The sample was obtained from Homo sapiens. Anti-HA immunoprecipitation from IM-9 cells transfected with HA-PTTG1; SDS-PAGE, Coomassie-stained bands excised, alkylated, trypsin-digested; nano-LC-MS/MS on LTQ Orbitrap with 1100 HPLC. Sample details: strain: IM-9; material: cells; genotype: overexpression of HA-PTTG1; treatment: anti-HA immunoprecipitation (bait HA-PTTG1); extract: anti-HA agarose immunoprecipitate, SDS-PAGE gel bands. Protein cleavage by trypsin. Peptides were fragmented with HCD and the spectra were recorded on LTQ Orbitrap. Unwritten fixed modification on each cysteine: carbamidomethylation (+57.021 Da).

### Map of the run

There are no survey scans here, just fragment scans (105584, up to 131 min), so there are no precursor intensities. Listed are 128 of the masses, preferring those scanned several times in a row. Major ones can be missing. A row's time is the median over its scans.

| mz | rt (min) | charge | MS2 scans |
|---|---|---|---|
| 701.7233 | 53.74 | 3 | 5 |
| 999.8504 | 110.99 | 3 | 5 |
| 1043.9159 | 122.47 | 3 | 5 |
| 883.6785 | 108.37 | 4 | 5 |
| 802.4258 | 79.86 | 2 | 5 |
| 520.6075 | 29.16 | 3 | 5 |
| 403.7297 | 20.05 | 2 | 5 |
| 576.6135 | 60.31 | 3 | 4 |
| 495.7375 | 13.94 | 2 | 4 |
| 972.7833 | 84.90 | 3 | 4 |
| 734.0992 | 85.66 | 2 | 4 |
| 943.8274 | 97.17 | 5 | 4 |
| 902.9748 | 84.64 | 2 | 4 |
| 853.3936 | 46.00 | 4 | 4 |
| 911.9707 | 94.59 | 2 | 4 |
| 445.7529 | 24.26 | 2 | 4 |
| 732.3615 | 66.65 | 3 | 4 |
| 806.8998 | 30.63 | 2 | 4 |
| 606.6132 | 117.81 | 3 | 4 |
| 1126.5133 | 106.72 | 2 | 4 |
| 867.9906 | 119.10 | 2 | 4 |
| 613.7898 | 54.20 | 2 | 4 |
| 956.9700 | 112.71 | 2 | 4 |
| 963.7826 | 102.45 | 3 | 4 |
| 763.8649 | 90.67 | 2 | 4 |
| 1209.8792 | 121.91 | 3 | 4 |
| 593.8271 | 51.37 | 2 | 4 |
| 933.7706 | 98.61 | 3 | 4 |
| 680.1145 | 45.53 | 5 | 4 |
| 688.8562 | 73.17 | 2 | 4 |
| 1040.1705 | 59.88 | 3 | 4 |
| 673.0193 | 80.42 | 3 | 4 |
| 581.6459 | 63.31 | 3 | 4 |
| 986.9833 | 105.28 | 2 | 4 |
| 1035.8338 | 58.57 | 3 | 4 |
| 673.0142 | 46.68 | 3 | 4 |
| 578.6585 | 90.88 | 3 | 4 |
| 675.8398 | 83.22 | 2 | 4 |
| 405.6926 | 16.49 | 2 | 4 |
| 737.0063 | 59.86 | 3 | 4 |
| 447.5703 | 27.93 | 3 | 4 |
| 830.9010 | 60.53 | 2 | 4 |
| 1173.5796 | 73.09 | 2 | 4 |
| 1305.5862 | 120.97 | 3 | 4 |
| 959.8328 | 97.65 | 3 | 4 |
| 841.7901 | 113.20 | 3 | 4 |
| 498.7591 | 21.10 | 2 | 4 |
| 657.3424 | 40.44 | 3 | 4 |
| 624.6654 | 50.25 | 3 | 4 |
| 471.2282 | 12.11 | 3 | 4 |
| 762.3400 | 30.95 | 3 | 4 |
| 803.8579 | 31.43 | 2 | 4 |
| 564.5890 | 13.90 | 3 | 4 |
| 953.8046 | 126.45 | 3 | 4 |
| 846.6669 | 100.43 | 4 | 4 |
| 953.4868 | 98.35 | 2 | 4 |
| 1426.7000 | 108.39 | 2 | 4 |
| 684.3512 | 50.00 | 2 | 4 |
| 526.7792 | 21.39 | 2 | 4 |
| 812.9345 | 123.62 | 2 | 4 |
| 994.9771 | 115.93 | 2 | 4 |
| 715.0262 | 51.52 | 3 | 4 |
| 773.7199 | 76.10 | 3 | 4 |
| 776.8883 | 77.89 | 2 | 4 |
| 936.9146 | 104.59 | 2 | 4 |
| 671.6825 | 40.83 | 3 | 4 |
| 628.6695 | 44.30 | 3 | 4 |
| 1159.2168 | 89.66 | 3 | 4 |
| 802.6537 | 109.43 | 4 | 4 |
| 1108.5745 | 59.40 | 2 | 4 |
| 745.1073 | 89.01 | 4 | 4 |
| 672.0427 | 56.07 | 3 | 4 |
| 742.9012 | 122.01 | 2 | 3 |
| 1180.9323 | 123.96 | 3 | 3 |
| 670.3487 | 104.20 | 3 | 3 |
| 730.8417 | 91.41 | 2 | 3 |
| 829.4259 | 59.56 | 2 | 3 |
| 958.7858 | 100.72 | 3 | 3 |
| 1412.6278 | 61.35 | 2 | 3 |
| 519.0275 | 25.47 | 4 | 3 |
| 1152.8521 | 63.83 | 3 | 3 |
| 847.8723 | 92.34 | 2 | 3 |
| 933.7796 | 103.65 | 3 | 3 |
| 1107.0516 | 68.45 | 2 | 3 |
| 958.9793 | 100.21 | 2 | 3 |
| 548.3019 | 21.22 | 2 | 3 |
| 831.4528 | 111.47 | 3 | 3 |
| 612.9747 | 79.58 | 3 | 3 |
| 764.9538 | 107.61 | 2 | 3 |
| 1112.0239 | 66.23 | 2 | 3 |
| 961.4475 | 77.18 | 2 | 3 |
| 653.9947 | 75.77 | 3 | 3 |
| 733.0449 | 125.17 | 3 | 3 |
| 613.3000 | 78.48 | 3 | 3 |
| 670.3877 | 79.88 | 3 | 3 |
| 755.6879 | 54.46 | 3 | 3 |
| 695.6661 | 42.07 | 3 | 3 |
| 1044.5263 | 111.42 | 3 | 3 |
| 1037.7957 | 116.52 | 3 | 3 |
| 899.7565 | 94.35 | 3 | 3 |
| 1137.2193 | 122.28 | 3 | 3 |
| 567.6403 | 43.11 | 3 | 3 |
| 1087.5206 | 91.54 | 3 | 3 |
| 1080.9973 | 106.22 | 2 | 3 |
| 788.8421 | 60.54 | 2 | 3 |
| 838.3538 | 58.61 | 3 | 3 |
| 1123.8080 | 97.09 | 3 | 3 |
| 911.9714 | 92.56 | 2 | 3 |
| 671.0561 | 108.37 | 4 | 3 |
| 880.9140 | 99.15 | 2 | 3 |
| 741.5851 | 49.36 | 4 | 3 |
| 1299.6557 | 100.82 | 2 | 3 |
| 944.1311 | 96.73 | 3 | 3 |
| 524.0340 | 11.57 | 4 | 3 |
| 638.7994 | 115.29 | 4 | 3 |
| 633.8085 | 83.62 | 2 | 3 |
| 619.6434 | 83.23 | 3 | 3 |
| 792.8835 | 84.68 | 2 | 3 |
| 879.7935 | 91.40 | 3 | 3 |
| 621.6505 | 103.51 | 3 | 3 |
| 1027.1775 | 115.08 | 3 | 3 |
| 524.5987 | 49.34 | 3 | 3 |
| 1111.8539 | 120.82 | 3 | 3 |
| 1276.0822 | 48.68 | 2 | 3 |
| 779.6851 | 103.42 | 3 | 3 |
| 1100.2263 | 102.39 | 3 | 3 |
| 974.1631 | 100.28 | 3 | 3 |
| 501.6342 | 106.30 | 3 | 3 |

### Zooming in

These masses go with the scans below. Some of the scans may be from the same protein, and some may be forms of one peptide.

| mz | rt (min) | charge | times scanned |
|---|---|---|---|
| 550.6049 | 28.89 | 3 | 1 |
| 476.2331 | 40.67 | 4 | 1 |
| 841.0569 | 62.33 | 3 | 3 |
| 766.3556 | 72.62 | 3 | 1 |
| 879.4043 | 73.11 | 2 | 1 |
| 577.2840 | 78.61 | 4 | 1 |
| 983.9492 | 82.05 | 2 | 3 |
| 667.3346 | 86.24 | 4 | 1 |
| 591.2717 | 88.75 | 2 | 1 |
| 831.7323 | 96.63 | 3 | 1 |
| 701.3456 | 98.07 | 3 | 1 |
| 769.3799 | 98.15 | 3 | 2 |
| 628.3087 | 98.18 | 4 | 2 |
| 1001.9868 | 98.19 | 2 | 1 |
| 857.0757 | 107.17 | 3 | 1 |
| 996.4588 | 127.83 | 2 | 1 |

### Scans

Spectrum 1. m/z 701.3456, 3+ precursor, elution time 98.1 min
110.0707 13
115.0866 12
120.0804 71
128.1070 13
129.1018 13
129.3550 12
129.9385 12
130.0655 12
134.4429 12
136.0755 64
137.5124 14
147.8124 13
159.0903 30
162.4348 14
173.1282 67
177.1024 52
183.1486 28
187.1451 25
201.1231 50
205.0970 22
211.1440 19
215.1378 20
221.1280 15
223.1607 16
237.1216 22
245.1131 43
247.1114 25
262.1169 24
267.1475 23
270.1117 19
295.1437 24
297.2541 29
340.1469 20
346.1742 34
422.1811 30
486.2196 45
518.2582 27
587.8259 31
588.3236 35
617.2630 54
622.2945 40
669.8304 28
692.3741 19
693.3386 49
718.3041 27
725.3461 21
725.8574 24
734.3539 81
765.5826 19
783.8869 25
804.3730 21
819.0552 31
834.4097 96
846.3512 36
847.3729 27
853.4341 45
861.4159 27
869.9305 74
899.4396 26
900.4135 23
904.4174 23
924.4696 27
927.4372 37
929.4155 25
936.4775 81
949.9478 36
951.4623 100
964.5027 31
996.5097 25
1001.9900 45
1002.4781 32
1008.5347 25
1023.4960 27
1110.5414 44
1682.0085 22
Potential peptides:
  VTYATVEEVDAAMNARPHK | 99%
From: Heterogeneous nuclear ribonucleoprotein A1 (HNRNPA1, P09651) (or a close relative)
Explained peaks:
ion	m/z
imm H	110.0707
y1-H2O	129.1018
imm Y	136.0755
a2	173.1282
b2	201.1231
y2-NH3	267.1475
b3-H2O	346.1742
b5-H2O	518.2582
y12^2	669.8304
y13-H2O^2	725.3461
y13^2	734.3539
y14^2	783.8869
y15^2	834.4097
b16^2	861.4159
y16^2	869.9305
y17^2	951.4623
y18^2	1001.9900
y10	1110.5414

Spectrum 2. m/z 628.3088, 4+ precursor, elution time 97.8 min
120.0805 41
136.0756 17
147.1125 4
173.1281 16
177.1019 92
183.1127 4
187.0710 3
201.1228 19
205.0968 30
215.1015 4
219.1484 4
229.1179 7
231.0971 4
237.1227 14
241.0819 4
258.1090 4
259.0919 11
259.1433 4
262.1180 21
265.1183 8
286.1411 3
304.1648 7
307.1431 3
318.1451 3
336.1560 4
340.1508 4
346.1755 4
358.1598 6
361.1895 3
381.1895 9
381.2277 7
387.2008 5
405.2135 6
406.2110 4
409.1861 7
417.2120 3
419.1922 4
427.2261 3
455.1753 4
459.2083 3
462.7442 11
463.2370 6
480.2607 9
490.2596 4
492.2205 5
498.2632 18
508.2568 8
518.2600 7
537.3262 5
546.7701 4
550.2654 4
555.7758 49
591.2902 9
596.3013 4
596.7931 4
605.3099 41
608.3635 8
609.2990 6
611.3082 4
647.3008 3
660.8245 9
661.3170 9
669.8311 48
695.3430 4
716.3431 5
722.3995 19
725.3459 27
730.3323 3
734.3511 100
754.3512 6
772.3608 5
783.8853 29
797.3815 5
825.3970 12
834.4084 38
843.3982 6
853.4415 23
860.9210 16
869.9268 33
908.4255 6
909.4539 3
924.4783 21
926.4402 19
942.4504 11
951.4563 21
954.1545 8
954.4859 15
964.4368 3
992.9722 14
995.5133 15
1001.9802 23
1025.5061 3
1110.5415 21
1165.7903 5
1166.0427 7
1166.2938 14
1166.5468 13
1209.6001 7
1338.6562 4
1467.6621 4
Compared with scan 1, the neutral mass is about 408.19 Da heavier. Shared peaks include scan 1's y10, y12^2, y13^2, y14^2, y15^2, y16^2, y17^2 and y18^2. Shifted by that mass: that scan's b2 to 609.2990 (b6 here).
Potential peptides:
  GFGFVTYATVEEVDAAMNARPHK | 99%
From: Heterogeneous nuclear ribonucleoprotein A1 (HNRNPA1, P09651) (or a close relative)
Explained peaks:
ion	m/z
imm F	120.0805
imm Y	136.0756
y1	147.1125
internal VT-CO	173.1281
a2	177.1019
internal VT-H2O	183.1127
internal DA	187.0710
internal VT	201.1228
b2	205.0968
internal VD	215.1015
internal VE	229.1179
internal EE-CO	231.0971
internal TY-CO	237.1227
internal EE-H2O	241.0819
internal DAA	258.1090
internal EE	259.0919
b3	262.1180
internal TY	265.1183
internal VDA	286.1411
internal GFV	304.1648
internal TYA-H2O	318.1451
internal TYA	336.1560
internal VEE-H2O	340.1508
internal VEE	358.1598
a4	381.1895
y3	381.2277
internal GFVT	405.2135
b4	409.1861
y7^2	427.2261
internal TVEE	459.2083
y8^2	462.7442
a5	480.2607
y9^2	498.2632
b5	508.2568
y4	537.3262
y10-H2O^2	546.7701
y10^2	555.7758
b6-H2O	591.2902
y11-H2O^2	596.3013
y11-NH3^2	596.7931
y11^2	605.3099
y5	608.3635
b6	609.2990
y12-H2O^2	660.8245
y12-NH3^2	661.3170
y12^2	669.8311
y6	722.3995
y13-H2O^2	725.3459
y13^2	734.3511
b7-H2O	754.3512
b7	772.3608
y14^2	783.8853
b8-H2O	825.3970
y15^2	834.4084
b8	843.3982
y7	853.4415
y16-H2O^2	860.9210
y16^2	869.9268
y8	924.4783
b9-H2O	926.4402
y17-H2O^2	942.4504
y17^2	951.4563
y18-H2O^2	992.9722
y9	995.5133
y18^2	1001.9802
b10-H2O	1025.5061
y10	1110.5415
y11	1209.6001
y12	1338.6562

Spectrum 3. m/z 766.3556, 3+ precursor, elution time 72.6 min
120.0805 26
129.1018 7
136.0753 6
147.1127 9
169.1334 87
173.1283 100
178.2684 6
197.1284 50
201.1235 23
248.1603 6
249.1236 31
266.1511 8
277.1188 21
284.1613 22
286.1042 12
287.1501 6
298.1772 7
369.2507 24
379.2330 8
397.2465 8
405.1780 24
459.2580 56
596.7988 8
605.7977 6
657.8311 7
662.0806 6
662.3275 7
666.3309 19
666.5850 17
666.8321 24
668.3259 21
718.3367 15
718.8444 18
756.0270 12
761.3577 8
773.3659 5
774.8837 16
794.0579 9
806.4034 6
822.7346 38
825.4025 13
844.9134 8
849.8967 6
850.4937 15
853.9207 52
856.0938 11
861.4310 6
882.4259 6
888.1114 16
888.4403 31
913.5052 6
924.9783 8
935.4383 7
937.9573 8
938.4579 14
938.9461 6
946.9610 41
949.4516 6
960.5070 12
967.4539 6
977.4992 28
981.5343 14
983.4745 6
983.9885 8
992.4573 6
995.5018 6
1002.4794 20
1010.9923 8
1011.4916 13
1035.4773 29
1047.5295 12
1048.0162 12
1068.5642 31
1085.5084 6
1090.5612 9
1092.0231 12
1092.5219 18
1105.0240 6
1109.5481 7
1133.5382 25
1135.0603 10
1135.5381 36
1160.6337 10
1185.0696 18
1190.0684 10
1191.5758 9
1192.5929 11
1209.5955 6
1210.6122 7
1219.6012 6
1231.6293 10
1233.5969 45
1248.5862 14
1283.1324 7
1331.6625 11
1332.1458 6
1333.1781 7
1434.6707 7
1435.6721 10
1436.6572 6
Potential peptides:
  FEQWGTLTDCVVMRDPNTK | 90%
From: Heterogeneous nuclear ribonucleoprotein A1 (HNRNPA1, P09651) (or a close relative)
Explained peaks:
ion	m/z
imm F	120.0805
y1-H2O	129.1018
y1	147.1127
y2	248.1603
a2	249.1236
b2	277.1188
b3	405.1780
y4	459.2580
y12^2	718.3367
y12^2 iso1	718.8444
y13^2	774.8837
y14^2	825.4025
y15-H2O^2	844.9134
y15^2	853.9207
y7	861.4310
y16-H2O^2	937.9573
y16-NH3^2	938.4579
y16^2	946.9610
y8	960.5070
y17-NH3^2	1002.4794
y17^2	1010.9923
y17^2 iso1	1011.4916
y10	1219.6012
y12	1435.6721
b12	1436.6572

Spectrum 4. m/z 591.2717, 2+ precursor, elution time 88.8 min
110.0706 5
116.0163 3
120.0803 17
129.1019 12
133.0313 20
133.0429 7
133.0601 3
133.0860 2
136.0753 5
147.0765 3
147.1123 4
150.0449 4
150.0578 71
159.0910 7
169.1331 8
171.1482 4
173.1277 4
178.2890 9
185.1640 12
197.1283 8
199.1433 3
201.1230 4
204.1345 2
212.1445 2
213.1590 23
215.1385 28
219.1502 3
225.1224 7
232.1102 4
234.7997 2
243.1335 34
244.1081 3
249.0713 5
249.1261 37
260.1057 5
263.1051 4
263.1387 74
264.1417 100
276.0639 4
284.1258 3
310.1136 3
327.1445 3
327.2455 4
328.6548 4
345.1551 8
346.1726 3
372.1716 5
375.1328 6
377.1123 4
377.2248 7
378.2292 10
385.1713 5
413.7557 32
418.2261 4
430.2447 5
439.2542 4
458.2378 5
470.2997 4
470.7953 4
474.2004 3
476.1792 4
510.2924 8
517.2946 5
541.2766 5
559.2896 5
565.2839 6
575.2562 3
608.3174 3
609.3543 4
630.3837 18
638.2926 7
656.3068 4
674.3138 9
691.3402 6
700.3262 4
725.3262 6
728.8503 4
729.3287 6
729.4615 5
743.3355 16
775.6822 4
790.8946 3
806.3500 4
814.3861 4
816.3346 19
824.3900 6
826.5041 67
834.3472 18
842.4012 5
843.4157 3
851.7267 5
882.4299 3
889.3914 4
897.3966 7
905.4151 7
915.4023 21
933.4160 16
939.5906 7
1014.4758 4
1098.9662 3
Potential peptides:
  WGTLTDCVVM | 98%
From: Heterogeneous nuclear ribonucleoprotein A1 (HNRNPA1, P09651) (or a close relative)
Explained peaks:
ion	m/z
imm C(cam)	133.0429
y1	150.0578
imm W	159.0910
b2	244.1081
y2	249.1261
b3-H2O	327.1445
b3	345.1551
internal DCV	375.1328
internal TDC	377.1123
a4	430.2447
b4	458.2378
internal DCVV	474.2004
internal TDCV	476.1792
b5-H2O	541.2766
b5	559.2896
b6-H2O	656.3068
b6	674.3138
a7	806.3500
b7-H2O	816.3346
b7	834.3472
a8	905.4151
b8-H2O	915.4023
b8	933.4160
b9-H2O	1014.4758

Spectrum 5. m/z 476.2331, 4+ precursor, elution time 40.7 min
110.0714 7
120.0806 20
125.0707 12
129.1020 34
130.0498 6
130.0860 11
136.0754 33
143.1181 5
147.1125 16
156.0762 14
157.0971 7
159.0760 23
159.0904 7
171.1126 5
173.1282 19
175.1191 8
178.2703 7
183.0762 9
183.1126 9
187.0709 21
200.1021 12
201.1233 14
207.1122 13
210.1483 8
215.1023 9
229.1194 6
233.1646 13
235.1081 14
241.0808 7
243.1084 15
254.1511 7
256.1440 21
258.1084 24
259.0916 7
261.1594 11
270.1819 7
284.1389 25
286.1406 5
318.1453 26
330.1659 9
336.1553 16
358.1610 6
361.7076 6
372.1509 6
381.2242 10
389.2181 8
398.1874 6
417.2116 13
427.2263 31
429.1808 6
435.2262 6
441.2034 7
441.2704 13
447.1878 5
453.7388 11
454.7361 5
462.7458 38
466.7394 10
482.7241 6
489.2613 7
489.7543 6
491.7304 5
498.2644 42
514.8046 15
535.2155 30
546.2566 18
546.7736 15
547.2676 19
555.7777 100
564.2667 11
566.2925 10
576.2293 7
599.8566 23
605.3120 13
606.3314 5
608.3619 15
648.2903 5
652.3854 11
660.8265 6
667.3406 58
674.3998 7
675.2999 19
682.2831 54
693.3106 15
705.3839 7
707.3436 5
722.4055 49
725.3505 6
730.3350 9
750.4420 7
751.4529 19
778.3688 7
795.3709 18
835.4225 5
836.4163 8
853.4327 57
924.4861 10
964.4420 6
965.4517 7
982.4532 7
Relative to scan 2, the neutral mass is about 608.30 Da lighter. Shared peaks include scan 2's y5, y6, y7^2, y8, y8^2, y9^2, y10^2 and y11^2.
Potential peptides:
  YATVEEVDAAMNARPHK | 99%
From: Heterogeneous nuclear ribonucleoprotein A1 (HNRNPA1, P09651) (or a close relative)
Explained peaks:
ion	m/z
imm H	110.0714
y1-H2O	129.1020
y1-NH3	130.0860
imm Y	136.0754
y1	147.1125
internal DA-CO	159.0760
internal TV-CO	173.1282
internal TV-H2O	183.1126
internal DA	187.0709
internal TV	201.1233
a2	207.1122
internal VD	215.1023
internal VE	229.1194
b2	235.1081
internal EE-H2O	241.0808
internal DAA	258.1084
internal EE	259.0916
internal VDA	286.1406
b3-H2O	318.1453
internal TVE	330.1659
b3	336.1553
internal VEE	358.1610
y6^2	361.7076
y3	381.2242
b4-H2O	417.2116
y7^2	427.2263
b4	435.2262
y8^2	462.7458
y9-NH3^2	489.7543
y9^2	498.2644
b5-H2O	546.2566
y10-H2O^2	546.7736
y10-NH3^2	547.2676
y10^2	555.7777
b5	564.2667
y11^2	605.3120
y5	608.3619
y12-H2O^2	660.8265
b6-H2O	675.2999
b6	693.3106
y6-NH3	705.3839
y6	722.4055
y13-H2O^2	725.3505
y7-NH3	836.4163
y8	924.4861

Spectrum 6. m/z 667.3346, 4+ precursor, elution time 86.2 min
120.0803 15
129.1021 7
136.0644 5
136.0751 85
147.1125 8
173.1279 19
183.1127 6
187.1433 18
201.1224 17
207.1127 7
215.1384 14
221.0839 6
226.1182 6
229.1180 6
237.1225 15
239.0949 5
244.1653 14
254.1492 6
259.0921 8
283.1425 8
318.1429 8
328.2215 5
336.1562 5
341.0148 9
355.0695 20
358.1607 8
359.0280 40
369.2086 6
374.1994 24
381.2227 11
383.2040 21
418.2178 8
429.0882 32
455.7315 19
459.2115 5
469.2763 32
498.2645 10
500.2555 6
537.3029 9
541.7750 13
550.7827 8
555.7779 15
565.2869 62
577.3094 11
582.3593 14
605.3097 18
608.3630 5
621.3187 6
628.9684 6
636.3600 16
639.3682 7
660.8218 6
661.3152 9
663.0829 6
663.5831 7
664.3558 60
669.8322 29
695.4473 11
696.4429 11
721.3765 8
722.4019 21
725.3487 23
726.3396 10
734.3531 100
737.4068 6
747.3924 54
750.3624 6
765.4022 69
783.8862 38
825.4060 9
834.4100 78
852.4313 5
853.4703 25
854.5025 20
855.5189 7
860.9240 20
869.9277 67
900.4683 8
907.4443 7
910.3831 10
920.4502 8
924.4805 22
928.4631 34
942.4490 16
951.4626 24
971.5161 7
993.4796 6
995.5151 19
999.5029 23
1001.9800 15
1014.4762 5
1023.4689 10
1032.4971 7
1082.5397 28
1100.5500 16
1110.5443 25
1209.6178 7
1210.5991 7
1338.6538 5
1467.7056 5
Relative to scan 2, the neutral mass is about 156.10 Da heavier. Recurring here: that scan's y12, y12^2, y13^2, y14^2, y15^2, y16^2, y17^2 and y18^2. Shifted by that mass: scan 2's b3 to 418.2178 (b4 here), b4 to 565.2869 (b5 here), b5 to 664.3558 (b6 here), b6 to 765.4022 (b7 here), b7 to 928.4631 (b8 here).
Potential peptides:
  RGFGFVTYATVEEVDAAMNARPHK | 99%
From: Heterogeneous nuclear ribonucleoprotein A1 (HNRNPA1, P09651) (or a close relative)
Explained peaks:
ion	m/z
imm F	120.0803
y1-H2O	129.1021
imm Y	136.0751
y1	147.1125
internal VT-CO	173.1279
internal VT-H2O	183.1127
internal VT	201.1224
internal VE	229.1180
internal EE	259.0921
b5^2	283.1425
internal TYA-H2O	318.1429
internal TYA	336.1562
internal VEE	358.1607
b7-H2O^2	374.1994
y3	381.2227
b7^2	383.2040
b4	418.2178
b8-H2O^2	455.7315
y9^2	498.2645
b9^2	500.2555
b10-H2O^2	541.7750
b10^2	550.7827
y10^2	555.7779
b5	565.2869
y11^2	605.3097
y5	608.3630
a6	636.3600
y12-H2O^2	660.8218
y12-NH3^2	661.3152
precursor-NH3^4	663.0829
b6	664.3558
y12^2	669.8322
y6	722.4019
y13-H2O^2	725.3487
y13^2	734.3531
a7	737.4068
b7-H2O	747.3924
y20^3	750.3624
b7	765.4022
y14^2	783.8862
y15-H2O^2	825.4060
y15^2	834.4100
y16-H2O^2	860.9240
y16^2	869.9277
a8	900.4683
b17^2	907.4443
y8	924.4805
b8	928.4631
y17-H2O^2	942.4490
y17^2	951.4626
y18-NH3^2	993.4796
y9	995.5151
b9	999.5029
y18^2	1001.9800
b10-H2O	1082.5397
b10	1100.5500
y10	1110.5443
y11	1209.6178
y12	1338.6538
y13	1467.7056

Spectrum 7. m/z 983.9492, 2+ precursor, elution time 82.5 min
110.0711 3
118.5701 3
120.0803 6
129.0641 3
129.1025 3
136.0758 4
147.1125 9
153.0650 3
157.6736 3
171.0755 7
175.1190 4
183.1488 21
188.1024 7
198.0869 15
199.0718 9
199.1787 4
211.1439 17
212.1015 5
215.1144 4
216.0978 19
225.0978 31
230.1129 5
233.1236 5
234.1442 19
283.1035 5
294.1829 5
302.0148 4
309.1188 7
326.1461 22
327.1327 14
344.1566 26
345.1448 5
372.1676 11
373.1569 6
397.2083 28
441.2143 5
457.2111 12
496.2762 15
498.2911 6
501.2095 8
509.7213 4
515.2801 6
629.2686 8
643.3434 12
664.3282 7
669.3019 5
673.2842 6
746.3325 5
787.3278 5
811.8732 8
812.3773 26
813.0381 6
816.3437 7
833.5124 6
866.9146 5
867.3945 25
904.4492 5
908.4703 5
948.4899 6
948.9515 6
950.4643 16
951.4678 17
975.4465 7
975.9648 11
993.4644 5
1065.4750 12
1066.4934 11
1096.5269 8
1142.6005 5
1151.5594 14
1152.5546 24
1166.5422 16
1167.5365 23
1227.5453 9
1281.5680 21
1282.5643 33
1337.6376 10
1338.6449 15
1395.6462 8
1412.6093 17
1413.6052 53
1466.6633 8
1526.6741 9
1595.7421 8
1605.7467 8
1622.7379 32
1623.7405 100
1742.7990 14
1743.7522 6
Potential peptides:
  SHFEQ(deam)WGTLTDCVVMR | 50%
  SHFEQWGTLTDCVVMR via the M+1 peak | 25%
Either deamidation, or the instrument picked a heavier isotope.
From: Heterogeneous nuclear ribonucleoprotein A1 (HNRNPA1, P09651) (or a close relative), if the peptide is right
Explained peaks for the first candidate:
ion	m/z
imm H	110.0711
imm F	120.0803
y1	175.1190
b2	225.0978
b3	372.1676
b4	501.2095
y5	664.3282
b6	816.3437
precursor-NH3^2	975.4465
y10	1151.5594
y11	1337.6376
y11 iso1	1338.6449
y12	1466.6633
y13	1595.7421
y14	1742.7990

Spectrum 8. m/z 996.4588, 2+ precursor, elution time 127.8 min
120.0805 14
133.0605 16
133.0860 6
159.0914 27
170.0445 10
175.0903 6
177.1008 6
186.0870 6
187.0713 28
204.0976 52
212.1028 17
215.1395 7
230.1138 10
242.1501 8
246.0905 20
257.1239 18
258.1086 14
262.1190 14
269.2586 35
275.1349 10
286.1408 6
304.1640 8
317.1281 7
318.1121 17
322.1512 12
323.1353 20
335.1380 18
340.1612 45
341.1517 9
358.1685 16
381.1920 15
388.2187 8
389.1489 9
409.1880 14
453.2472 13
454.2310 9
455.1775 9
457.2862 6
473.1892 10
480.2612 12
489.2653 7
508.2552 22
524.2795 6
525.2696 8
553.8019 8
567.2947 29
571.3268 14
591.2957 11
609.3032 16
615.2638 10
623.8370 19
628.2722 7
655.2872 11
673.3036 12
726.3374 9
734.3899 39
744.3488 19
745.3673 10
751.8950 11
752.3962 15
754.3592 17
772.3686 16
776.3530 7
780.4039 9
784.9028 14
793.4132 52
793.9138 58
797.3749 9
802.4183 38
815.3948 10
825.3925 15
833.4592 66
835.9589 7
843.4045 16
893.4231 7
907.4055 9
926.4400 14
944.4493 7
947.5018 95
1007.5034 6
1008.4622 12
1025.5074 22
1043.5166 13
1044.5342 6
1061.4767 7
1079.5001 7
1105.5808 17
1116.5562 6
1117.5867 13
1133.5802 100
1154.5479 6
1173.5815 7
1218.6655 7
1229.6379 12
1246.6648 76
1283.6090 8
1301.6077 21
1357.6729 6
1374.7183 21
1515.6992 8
Relative to scan 2, the neutral mass is about 518.30 Da lighter. Shared peaks include that scan's b3, b4, b5, b6, b7 and b8. Moved by the same mass: scan 2's y6 to 204.0976 (y2 here), y7 to 335.1380 (y3 here).
Potential peptides:
  GFGFVTYATVEEVDAAMNA | 99%
From: Heterogeneous nuclear ribonucleoprotein A1 (HNRNPA1, P09651) (or a close relative)
Explained peaks:
ion	m/z
imm F	120.0805
a2	177.1008
y2-H2O	186.0870
y2-NH3	187.0713
y2	204.0976
internal DAA	258.1086
b3	262.1190
internal VDA	286.1408
internal GFV	304.1640
y3-H2O	317.1281
y3-NH3	318.1121
y3	335.1380
a4	381.1920
y4-NH3	389.1489
b4	409.1880
internal EEVD	473.1892
a5	480.2612
b5	508.2552
b6-H2O	591.2957
b6	609.3032
y7-H2O	673.3036
b7-H2O	754.3592
b7	772.3686
b8-H2O	825.3925
b8	843.4045
b9-H2O	926.4400
b9	944.4493
b10-H2O	1025.5074
b10	1043.5166
b11-H2O	1154.5479
b12	1301.6077
b14	1515.6992

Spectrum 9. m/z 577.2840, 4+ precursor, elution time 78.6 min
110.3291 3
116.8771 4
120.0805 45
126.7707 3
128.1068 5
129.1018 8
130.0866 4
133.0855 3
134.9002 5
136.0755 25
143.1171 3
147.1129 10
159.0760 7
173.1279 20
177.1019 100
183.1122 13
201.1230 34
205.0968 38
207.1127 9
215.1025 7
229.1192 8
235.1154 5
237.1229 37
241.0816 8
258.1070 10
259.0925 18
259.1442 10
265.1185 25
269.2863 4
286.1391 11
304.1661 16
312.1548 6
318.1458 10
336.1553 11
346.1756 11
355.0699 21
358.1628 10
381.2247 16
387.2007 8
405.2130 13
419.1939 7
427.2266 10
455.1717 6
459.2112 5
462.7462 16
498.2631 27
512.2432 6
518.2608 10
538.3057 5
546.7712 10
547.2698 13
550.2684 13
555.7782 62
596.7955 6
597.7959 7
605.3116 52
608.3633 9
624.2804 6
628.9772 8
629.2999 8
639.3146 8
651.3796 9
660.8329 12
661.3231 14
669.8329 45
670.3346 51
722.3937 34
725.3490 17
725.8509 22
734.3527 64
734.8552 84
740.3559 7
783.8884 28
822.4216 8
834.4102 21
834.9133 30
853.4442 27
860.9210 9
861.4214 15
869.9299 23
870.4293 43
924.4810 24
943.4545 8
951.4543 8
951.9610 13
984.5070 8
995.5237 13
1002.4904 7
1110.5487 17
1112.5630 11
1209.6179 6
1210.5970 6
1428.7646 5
Against scan 1, the neutral mass is about 204.09 Da heavier. Recurring here: that scan's y10, y12^2, y13^2, y14^2, y15^2, y16^2 and y17^2. Moved by the same mass: that scan's b2 to 405.2130 (b4 here).
Potential peptides:
  GFVTYATVEEVDAAMNARPHK | 99%
From: Heterogeneous nuclear ribonucleoprotein A1 (HNRNPA1, P09651) (or a close relative)
Explained peaks:
ion	m/z
imm F	120.0805
y1-H2O	129.1018
y1-NH3	130.0866
imm Y	136.0755
y1	147.1129
internal VT-CO	173.1279
a2	177.1019
internal VT-H2O	183.1122
internal VT	201.1230
b2	205.0968
internal VD	215.1025
internal VE	229.1192
internal TY-CO	237.1229
internal EE-H2O	241.0816
internal DAA	258.1070
internal EE	259.0925
internal TY	265.1185
internal VDA	286.1391
b3	304.1661
internal TYA-H2O	318.1458
internal TYA	336.1553
internal VEE	358.1628
y3	381.2247
b4-H2O	387.2007
b4	405.2130
y7^2	427.2266
internal TVEE	459.2112
y8^2	462.7462
y9^2	498.2631
y10-H2O^2	546.7712
y10-NH3^2	547.2698
b5-H2O	550.2684
y10^2	555.7782
y11-NH3^2	596.7955
y11^2	605.3116
y5	608.3633
b6	639.3146
y12-H2O^2	660.8329
y12-NH3^2	661.3231
y12^2	669.8329
y12^2 iso1	670.3346
y13-H2O^2	725.3490
y13-H2O^2 iso1	725.8509
y13^2	734.3527
y13^2 iso1	734.8552
b7	740.3559
y14^2	783.8884
y15^2	834.4102
y15^2 iso1	834.9133
y7	853.4442
y16-H2O^2	860.9210
y16-NH3^2	861.4214
y16^2	869.9299
y16^2 iso1	870.4293
y8	924.4810
y17^2	951.4543
y17^2 iso1	951.9610
y9	995.5237
y10	1110.5487
y11	1209.6179

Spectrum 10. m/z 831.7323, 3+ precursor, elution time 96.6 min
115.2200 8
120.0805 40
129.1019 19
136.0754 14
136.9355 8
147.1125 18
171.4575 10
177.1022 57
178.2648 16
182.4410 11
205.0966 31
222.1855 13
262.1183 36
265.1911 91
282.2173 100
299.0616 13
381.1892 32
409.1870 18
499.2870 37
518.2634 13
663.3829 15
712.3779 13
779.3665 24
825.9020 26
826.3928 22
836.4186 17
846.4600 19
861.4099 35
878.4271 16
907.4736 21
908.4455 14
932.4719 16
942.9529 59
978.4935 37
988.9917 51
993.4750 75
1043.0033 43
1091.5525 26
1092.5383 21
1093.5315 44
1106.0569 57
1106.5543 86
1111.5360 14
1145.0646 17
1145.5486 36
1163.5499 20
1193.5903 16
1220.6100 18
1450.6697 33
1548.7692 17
Compared with scan 2, this peptide measures about 17.03 Da lighter. The peaks in common include that scan's b2, b3, b4 and y1. Shifted by that mass, divided by the ion's charge: scan 2's y7 to 836.4186, y9 to 978.4935, y10 to 1093.5315, y15^2 to 825.9020, y16^2 to 861.4099.
Potential peptides:
  GFGFVTYATVEEVDAAMN(-nh3)ARPHK | 65%
From: Heterogeneous nuclear ribonucleoprotein A1 (HNRNPA1, P09651) (or a close relative), if the peptide is right
Explained peaks:
ion	m/z
imm F	120.0805
y1-H2O	129.1019
imm Y	136.0754
y1	147.1125
a2	177.1022
b2	205.0966
b3	262.1183
a4	381.1892
b4	409.1870
y15^2	825.9020
y7	836.4186
y16^2	861.4099
y17^2	942.9529
y9	978.4935
y18^2	993.4750
y19^2	1043.0033
y10	1093.5315
y21^2	1145.0646
y13	1450.6697

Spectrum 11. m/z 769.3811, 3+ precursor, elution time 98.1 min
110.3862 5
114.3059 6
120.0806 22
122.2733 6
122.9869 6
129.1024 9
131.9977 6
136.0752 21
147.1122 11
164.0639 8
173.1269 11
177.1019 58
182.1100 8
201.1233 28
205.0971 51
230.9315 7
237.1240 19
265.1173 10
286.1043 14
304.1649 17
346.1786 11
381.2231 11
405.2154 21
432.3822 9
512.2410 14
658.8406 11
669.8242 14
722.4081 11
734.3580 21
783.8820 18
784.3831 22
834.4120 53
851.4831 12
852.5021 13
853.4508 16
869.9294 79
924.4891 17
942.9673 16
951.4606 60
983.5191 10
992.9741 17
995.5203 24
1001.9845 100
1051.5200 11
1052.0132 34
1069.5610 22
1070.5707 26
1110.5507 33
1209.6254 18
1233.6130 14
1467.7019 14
Same neutral mass as scan 9, in a different charge state, but 19 min later. Shared peaks include that scan's y10, y11, y12^2, y13^2, y14^2, y15^2, y16^2 and y17^2.
Potential peptides:
  GFVTYATVEEVDAAMNARPHK | 99%
From: Heterogeneous nuclear ribonucleoprotein A1 (HNRNPA1, P09651) (or a close relative)
Explained peaks:
ion	m/z
imm F	120.0806
y1-H2O	129.1024
imm Y	136.0752
y1	147.1122
internal VT-CO	173.1269
a2	177.1019
internal VT	201.1233
b2	205.0971
internal TY-CO	237.1240
internal TY	265.1173
b3	304.1649
y3	381.2231
b4	405.2154
y12^2	669.8242
y6	722.4081
y13^2	734.3580
y14^2	783.8820
y14^2 iso1	784.3831
y15^2	834.4120
y7	853.4508
y16^2	869.9294
y8	924.4891
y17-NH3^2	942.9673
y17^2	951.4606
y18-H2O^2	992.9741
y9	995.5203
y18^2	1001.9845
y19^2	1051.5200
y10	1110.5507
y11	1209.6254
y13	1467.7019

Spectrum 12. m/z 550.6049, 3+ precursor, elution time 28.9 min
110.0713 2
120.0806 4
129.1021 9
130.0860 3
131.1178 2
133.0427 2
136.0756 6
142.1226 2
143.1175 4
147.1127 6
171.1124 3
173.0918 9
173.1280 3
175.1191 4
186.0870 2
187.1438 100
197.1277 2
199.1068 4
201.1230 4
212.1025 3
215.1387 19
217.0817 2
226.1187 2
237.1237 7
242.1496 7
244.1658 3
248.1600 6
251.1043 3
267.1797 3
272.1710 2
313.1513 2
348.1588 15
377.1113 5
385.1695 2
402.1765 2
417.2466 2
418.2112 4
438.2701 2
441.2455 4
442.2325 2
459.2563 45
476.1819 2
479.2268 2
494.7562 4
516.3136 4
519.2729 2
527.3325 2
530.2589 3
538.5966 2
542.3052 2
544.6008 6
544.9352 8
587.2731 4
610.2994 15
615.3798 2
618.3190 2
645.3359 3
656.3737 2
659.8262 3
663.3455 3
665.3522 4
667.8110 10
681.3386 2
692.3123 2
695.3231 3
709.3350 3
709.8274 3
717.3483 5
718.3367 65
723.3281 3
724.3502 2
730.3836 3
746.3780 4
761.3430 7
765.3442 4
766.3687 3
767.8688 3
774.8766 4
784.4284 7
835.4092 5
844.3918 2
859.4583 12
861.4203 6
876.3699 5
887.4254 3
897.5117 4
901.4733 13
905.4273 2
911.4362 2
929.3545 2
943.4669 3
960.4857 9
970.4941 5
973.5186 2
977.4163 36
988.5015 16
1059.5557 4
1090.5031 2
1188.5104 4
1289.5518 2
Compared with scan 3, the neutral mass is about 647.25 Da lighter. Shared peaks include that scan's y1, y2, y4, y7, y8, y12^2 and y13^2.
Potential peptides:
  TLTDCVVMRDPNTK | 99%
From: Heterogeneous nuclear ribonucleoprotein A1 (HNRNPA1, P09651) (or a close relative)
Explained peaks:
ion	m/z
y1-H2O	129.1021
y1-NH3	130.0860
imm C(cam)	133.0427
y1	147.1127
y3-NH3^2	173.0918
a2	187.1438
b2-H2O	197.1277
internal PN	212.1025
b2	215.1387
internal TD	217.0817
y2	248.1600
internal PNT	313.1513
internal TDC	377.1113
y4-H2O	441.2455
y4-NH3	442.2325
y4	459.2563
internal TDCV	476.1819
y12^3	479.2268
precursor-H2O^3	544.6008
precursor-H2O^3 iso1	544.9352
b10-H2O^2	587.2731
y10^2	610.2994
y11^2	667.8110
y12-H2O^2	709.3350
y12-NH3^2	709.8274
y12^2	718.3367
y6	730.3836
y13-NH3^2	766.3687
y13^2	774.8766
y7-NH3	844.3918
y7	861.4203
y8-NH3	943.4669
y8	960.4857
y9	1059.5557

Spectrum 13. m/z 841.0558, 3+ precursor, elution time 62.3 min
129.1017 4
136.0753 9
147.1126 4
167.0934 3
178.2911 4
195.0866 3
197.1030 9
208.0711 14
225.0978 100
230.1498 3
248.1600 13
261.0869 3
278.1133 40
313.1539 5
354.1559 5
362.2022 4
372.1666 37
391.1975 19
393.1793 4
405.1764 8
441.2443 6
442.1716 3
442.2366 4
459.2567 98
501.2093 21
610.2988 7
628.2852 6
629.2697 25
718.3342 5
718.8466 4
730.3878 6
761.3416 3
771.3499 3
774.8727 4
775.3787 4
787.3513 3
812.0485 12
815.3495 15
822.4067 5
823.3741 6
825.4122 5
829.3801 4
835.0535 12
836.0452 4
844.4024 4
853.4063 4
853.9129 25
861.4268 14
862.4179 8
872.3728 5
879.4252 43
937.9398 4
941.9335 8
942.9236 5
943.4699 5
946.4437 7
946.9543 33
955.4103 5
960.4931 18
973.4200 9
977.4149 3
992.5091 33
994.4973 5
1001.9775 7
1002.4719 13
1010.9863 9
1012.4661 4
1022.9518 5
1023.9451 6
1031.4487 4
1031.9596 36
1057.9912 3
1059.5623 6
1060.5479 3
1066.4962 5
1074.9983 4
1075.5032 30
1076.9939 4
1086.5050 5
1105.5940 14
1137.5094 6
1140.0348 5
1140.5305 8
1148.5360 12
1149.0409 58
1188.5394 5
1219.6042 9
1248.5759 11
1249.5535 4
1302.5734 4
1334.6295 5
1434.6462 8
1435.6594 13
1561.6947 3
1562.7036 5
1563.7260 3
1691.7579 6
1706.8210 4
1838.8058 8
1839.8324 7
Against scan 3, this peptide measures about 224.10 Da heavier. The peaks in common include that scan's y10, y12, y12^2, y13^2, y14^2, y15^2, y16^2 and y17^2. Moved by the same mass: scan 3's b2 to 501.2093 (b4 here), b3 to 629.2697 (b5 here).
Potential peptides:
  SHFEQWGTLTDCVVMRDPNTK | 99%
From: Heterogeneous nuclear ribonucleoprotein A1 (HNRNPA1, P09651) (or a close relative)
Explained peaks:
ion	m/z
y1-H2O	129.1017
y1	147.1126
a2	197.1030
b2	225.0978
y2-H2O	230.1498
y2	248.1600
b3-H2O	354.1559
y3	362.2022
b3	372.1666
internal FEQ	405.1764
y4-H2O	441.2443
y4-NH3	442.2366
y4	459.2567
b4	501.2093
y10^2	610.2988
b5	629.2697
y12^2	718.3342
y6	730.3878
y13^2	774.8727
y13^2 iso1	775.3787
a6	787.3513
y20^3	812.0485
b6	815.3495
y14^2	825.4122
precursor-H2O^3	835.0535
y7-NH3	844.4024
y15^2	853.9129
y7	861.4268
b7	872.3728
y16-H2O^2	937.9398
y8-NH3	943.4699
y16^2	946.9543
b8-H2O	955.4103
y8	960.4931
b8	973.4200
y17-H2O^2	1001.9775
y17-NH3^2	1002.4719
y17^2	1010.9863
b17-H2O^2	1022.9518
b17^2	1031.9596
y9	1059.5623
y18-H2O^2	1066.4962
y18^2	1075.5032
b9	1086.5050
b19^2	1137.5094
y19-H2O^2	1140.0348
y19-NH3^2	1140.5305
y19^2	1149.0409
y10	1219.6042
b11	1302.5734
y11	1334.6295
y12	1435.6594
b13	1561.6947
b13 iso1	1562.7036
y15	1706.8210

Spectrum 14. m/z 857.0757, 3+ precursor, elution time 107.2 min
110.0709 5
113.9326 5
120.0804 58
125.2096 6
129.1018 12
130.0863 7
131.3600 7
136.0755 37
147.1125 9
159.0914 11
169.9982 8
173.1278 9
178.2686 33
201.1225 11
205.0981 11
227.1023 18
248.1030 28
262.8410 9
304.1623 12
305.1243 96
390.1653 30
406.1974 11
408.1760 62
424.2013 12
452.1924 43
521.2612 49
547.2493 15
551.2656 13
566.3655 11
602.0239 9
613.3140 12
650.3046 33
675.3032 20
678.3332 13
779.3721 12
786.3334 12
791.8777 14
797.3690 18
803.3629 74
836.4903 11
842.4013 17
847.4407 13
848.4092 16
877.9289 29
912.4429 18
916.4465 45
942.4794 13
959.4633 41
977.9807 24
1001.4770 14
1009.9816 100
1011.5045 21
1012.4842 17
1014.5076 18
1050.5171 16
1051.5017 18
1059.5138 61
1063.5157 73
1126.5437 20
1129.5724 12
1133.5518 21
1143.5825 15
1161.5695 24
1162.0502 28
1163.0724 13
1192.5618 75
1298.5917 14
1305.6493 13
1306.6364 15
Potential peptides:
  (carb)-GFGFVTYATVEEVDAAM(ox)NARPHK | 80%
From: Heterogeneous nuclear ribonucleoprotein A1 (HNRNPA1, P09651) (or a close relative), if the peptide is right
Explained peaks:
ion	m/z
imm H	110.0709
imm F	120.0804
y1-H2O	129.1018
y1-NH3	130.0863
imm Y	136.0755
y1	147.1125
internal VT-CO	173.1278
internal VT	201.1225
internal FG	205.0981
b2	248.1030
b3	305.1243
b4	452.1924
b5	551.2656
y11^2	613.3140
y14^2	791.8777
b7-H2O	797.3690
y15^2	842.4013
y16^2	877.9289
y17^2	959.4633
y18-CH4SO^2	977.9807
y18-NH3^2	1001.4770
y18^2	1009.9816
y9	1011.5045
y19-H2O^2	1050.5171
y19^2	1059.5138
y10	1126.5437
y21^2	1161.5695

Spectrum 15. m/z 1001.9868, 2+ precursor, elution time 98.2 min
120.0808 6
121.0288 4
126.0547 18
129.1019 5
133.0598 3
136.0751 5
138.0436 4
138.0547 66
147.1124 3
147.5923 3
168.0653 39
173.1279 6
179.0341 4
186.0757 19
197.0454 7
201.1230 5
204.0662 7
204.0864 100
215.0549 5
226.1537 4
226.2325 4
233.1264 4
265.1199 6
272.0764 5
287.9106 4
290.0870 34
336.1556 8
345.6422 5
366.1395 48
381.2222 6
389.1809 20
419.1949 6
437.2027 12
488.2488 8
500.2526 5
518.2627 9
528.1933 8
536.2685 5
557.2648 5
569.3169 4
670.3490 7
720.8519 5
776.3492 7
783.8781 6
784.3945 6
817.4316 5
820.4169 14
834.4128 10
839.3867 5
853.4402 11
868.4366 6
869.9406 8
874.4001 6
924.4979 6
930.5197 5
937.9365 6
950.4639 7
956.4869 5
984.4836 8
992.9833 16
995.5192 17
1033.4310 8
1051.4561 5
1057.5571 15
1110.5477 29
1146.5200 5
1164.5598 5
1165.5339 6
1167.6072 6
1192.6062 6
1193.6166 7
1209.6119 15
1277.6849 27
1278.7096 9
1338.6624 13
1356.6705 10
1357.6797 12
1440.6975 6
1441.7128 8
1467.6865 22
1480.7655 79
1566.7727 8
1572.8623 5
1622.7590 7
Relative to scan 1, this peptide measures about 99.06 Da lighter. The peaks in common include scan 1's y10, y14^2, y15^2 and y16^2.
Potential peptides:
  TYATVEEVDAAMNARPHK | 99%
From: Heterogeneous nuclear ribonucleoprotein A1 (HNRNPA1, P09651) (or a close relative)
Explained peaks:
ion	m/z
y1-H2O	129.1019
imm Y	136.0751
y1	147.1124
b2	265.1199
b3	336.1556
y3	381.2222
b4-H2O	419.1949
b4	437.2027
b5-H2O	518.2627
b5	536.2685
b7-H2O	776.3492
y14^2	783.8781
y15^2	834.4128
y7	853.4402
y16^2	869.9406
y8	924.4979
precursor-H2O^2	992.9833
y9	995.5192
y10	1110.5477
y11-NH3	1192.6062
y11-NH3 iso1	1193.6166
y11	1209.6119
y12	1338.6624
y13	1467.6865
y14	1566.7727
b15	1622.7590

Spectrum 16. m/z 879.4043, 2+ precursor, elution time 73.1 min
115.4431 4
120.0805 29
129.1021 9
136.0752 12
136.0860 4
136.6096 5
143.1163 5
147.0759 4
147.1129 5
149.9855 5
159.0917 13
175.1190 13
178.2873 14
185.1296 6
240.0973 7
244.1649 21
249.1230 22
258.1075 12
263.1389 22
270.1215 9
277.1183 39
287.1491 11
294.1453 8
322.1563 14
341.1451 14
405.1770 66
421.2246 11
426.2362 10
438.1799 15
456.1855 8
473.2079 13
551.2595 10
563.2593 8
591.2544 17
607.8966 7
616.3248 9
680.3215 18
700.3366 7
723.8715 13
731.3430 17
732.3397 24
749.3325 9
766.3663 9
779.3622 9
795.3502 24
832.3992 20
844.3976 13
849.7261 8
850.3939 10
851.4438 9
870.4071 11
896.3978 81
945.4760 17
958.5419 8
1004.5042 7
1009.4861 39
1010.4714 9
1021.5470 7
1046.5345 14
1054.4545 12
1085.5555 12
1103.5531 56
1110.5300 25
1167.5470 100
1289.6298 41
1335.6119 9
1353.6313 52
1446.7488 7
Potential peptides:
  FEQWGTLTDCVVM(ox)R | 99%
From: Heterogeneous nuclear ribonucleoprotein A1 (HNRNPA1, P09651) (or a close relative)
Explained peaks:
ion	m/z
imm F	120.0805
imm W	159.0917
y1	175.1190
internal EQ-H2O	240.0973
a2	249.1230
internal EQ	258.1075
b2	277.1183
y2	322.1563
b3	405.1770
y3	421.2246
a4	563.2593
b4	591.2544
y5-CH4SO	616.3248
y5	680.3215
y12-H2O^2	732.3397
b6	749.3325
y6	795.3502
y7-CH4SO	832.3992
b7-H2O	844.3976
precursor-H2O^2	870.4071
y7	896.3978
y8	1009.4861
y9-CH4SO	1046.5345
y10-CH4SO	1103.5531
y9	1110.5300
y10	1167.5470
y11-CH4SO	1289.6298
y11-H2O	1335.6119
y11	1353.6313

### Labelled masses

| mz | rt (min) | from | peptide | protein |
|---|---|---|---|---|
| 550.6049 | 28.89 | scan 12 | TLTDCVVMRDPNTK | HNRNPA1 (or a close relative) |
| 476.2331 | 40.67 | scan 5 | YATVEEVDAAMNARPHK | HNRNPA1 (or a close relative) |
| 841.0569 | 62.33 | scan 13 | SHFEQWGTLTDCVVMRDPNTK | HNRNPA1 (or a close relative) |
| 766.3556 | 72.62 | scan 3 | FEQWGTLTDCVVMRDPNTK | HNRNPA1 (or a close relative) |
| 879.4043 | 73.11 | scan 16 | FEQWGTLTDCVVM(ox)R | HNRNPA1 (or a close relative) |
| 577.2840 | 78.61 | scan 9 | GFVTYATVEEVDAAMNARPHK | HNRNPA1 (or a close relative) |
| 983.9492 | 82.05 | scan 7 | SHFEQ(deam)WGTLTDCVVMR (only a guess) | HNRNPA1 (or a close relative), if the peptide is right |
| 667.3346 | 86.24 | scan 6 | RGFGFVTYATVEEVDAAMNARPHK | HNRNPA1 (or a close relative) |
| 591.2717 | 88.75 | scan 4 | WGTLTDCVVM | HNRNPA1 (or a close relative) |
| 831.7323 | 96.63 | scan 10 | GFGFVTYATVEEVDAAMN(-nh3)ARPHK (uncertain) | HNRNPA1 (or a close relative), if the peptide is right |
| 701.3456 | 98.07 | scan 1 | VTYATVEEVDAAMNARPHK | HNRNPA1 (or a close relative) |
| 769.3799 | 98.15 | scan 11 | GFVTYATVEEVDAAMNARPHK | HNRNPA1 (or a close relative) |
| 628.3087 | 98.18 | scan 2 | GFGFVTYATVEEVDAAMNARPHK | HNRNPA1 (or a close relative) |
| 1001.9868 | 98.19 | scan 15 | TYATVEEVDAAMNARPHK | HNRNPA1 (or a close relative) |
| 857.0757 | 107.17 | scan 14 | (carb)-GFGFVTYATVEEVDAAM(ox)NARPHK (uncertain) | HNRNPA1 (or a close relative), if the peptide is right |
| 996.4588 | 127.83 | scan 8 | GFGFVTYATVEEVDAAMNA | HNRNPA1 (or a close relative) |

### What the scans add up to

- Scans 1, 2, 3, 4, 5, 6, 8, 9, 11, 12, 13, 15 and 16: 12 peptides of Heterogeneous nuclear ribonucleoprotein A1 (HNRNPA1, P09651). These scans cover residues 32-52 and 55-78 of its 372 residues. Each could also come from a close relative. Scans 7, 10 and 14 may belong here too.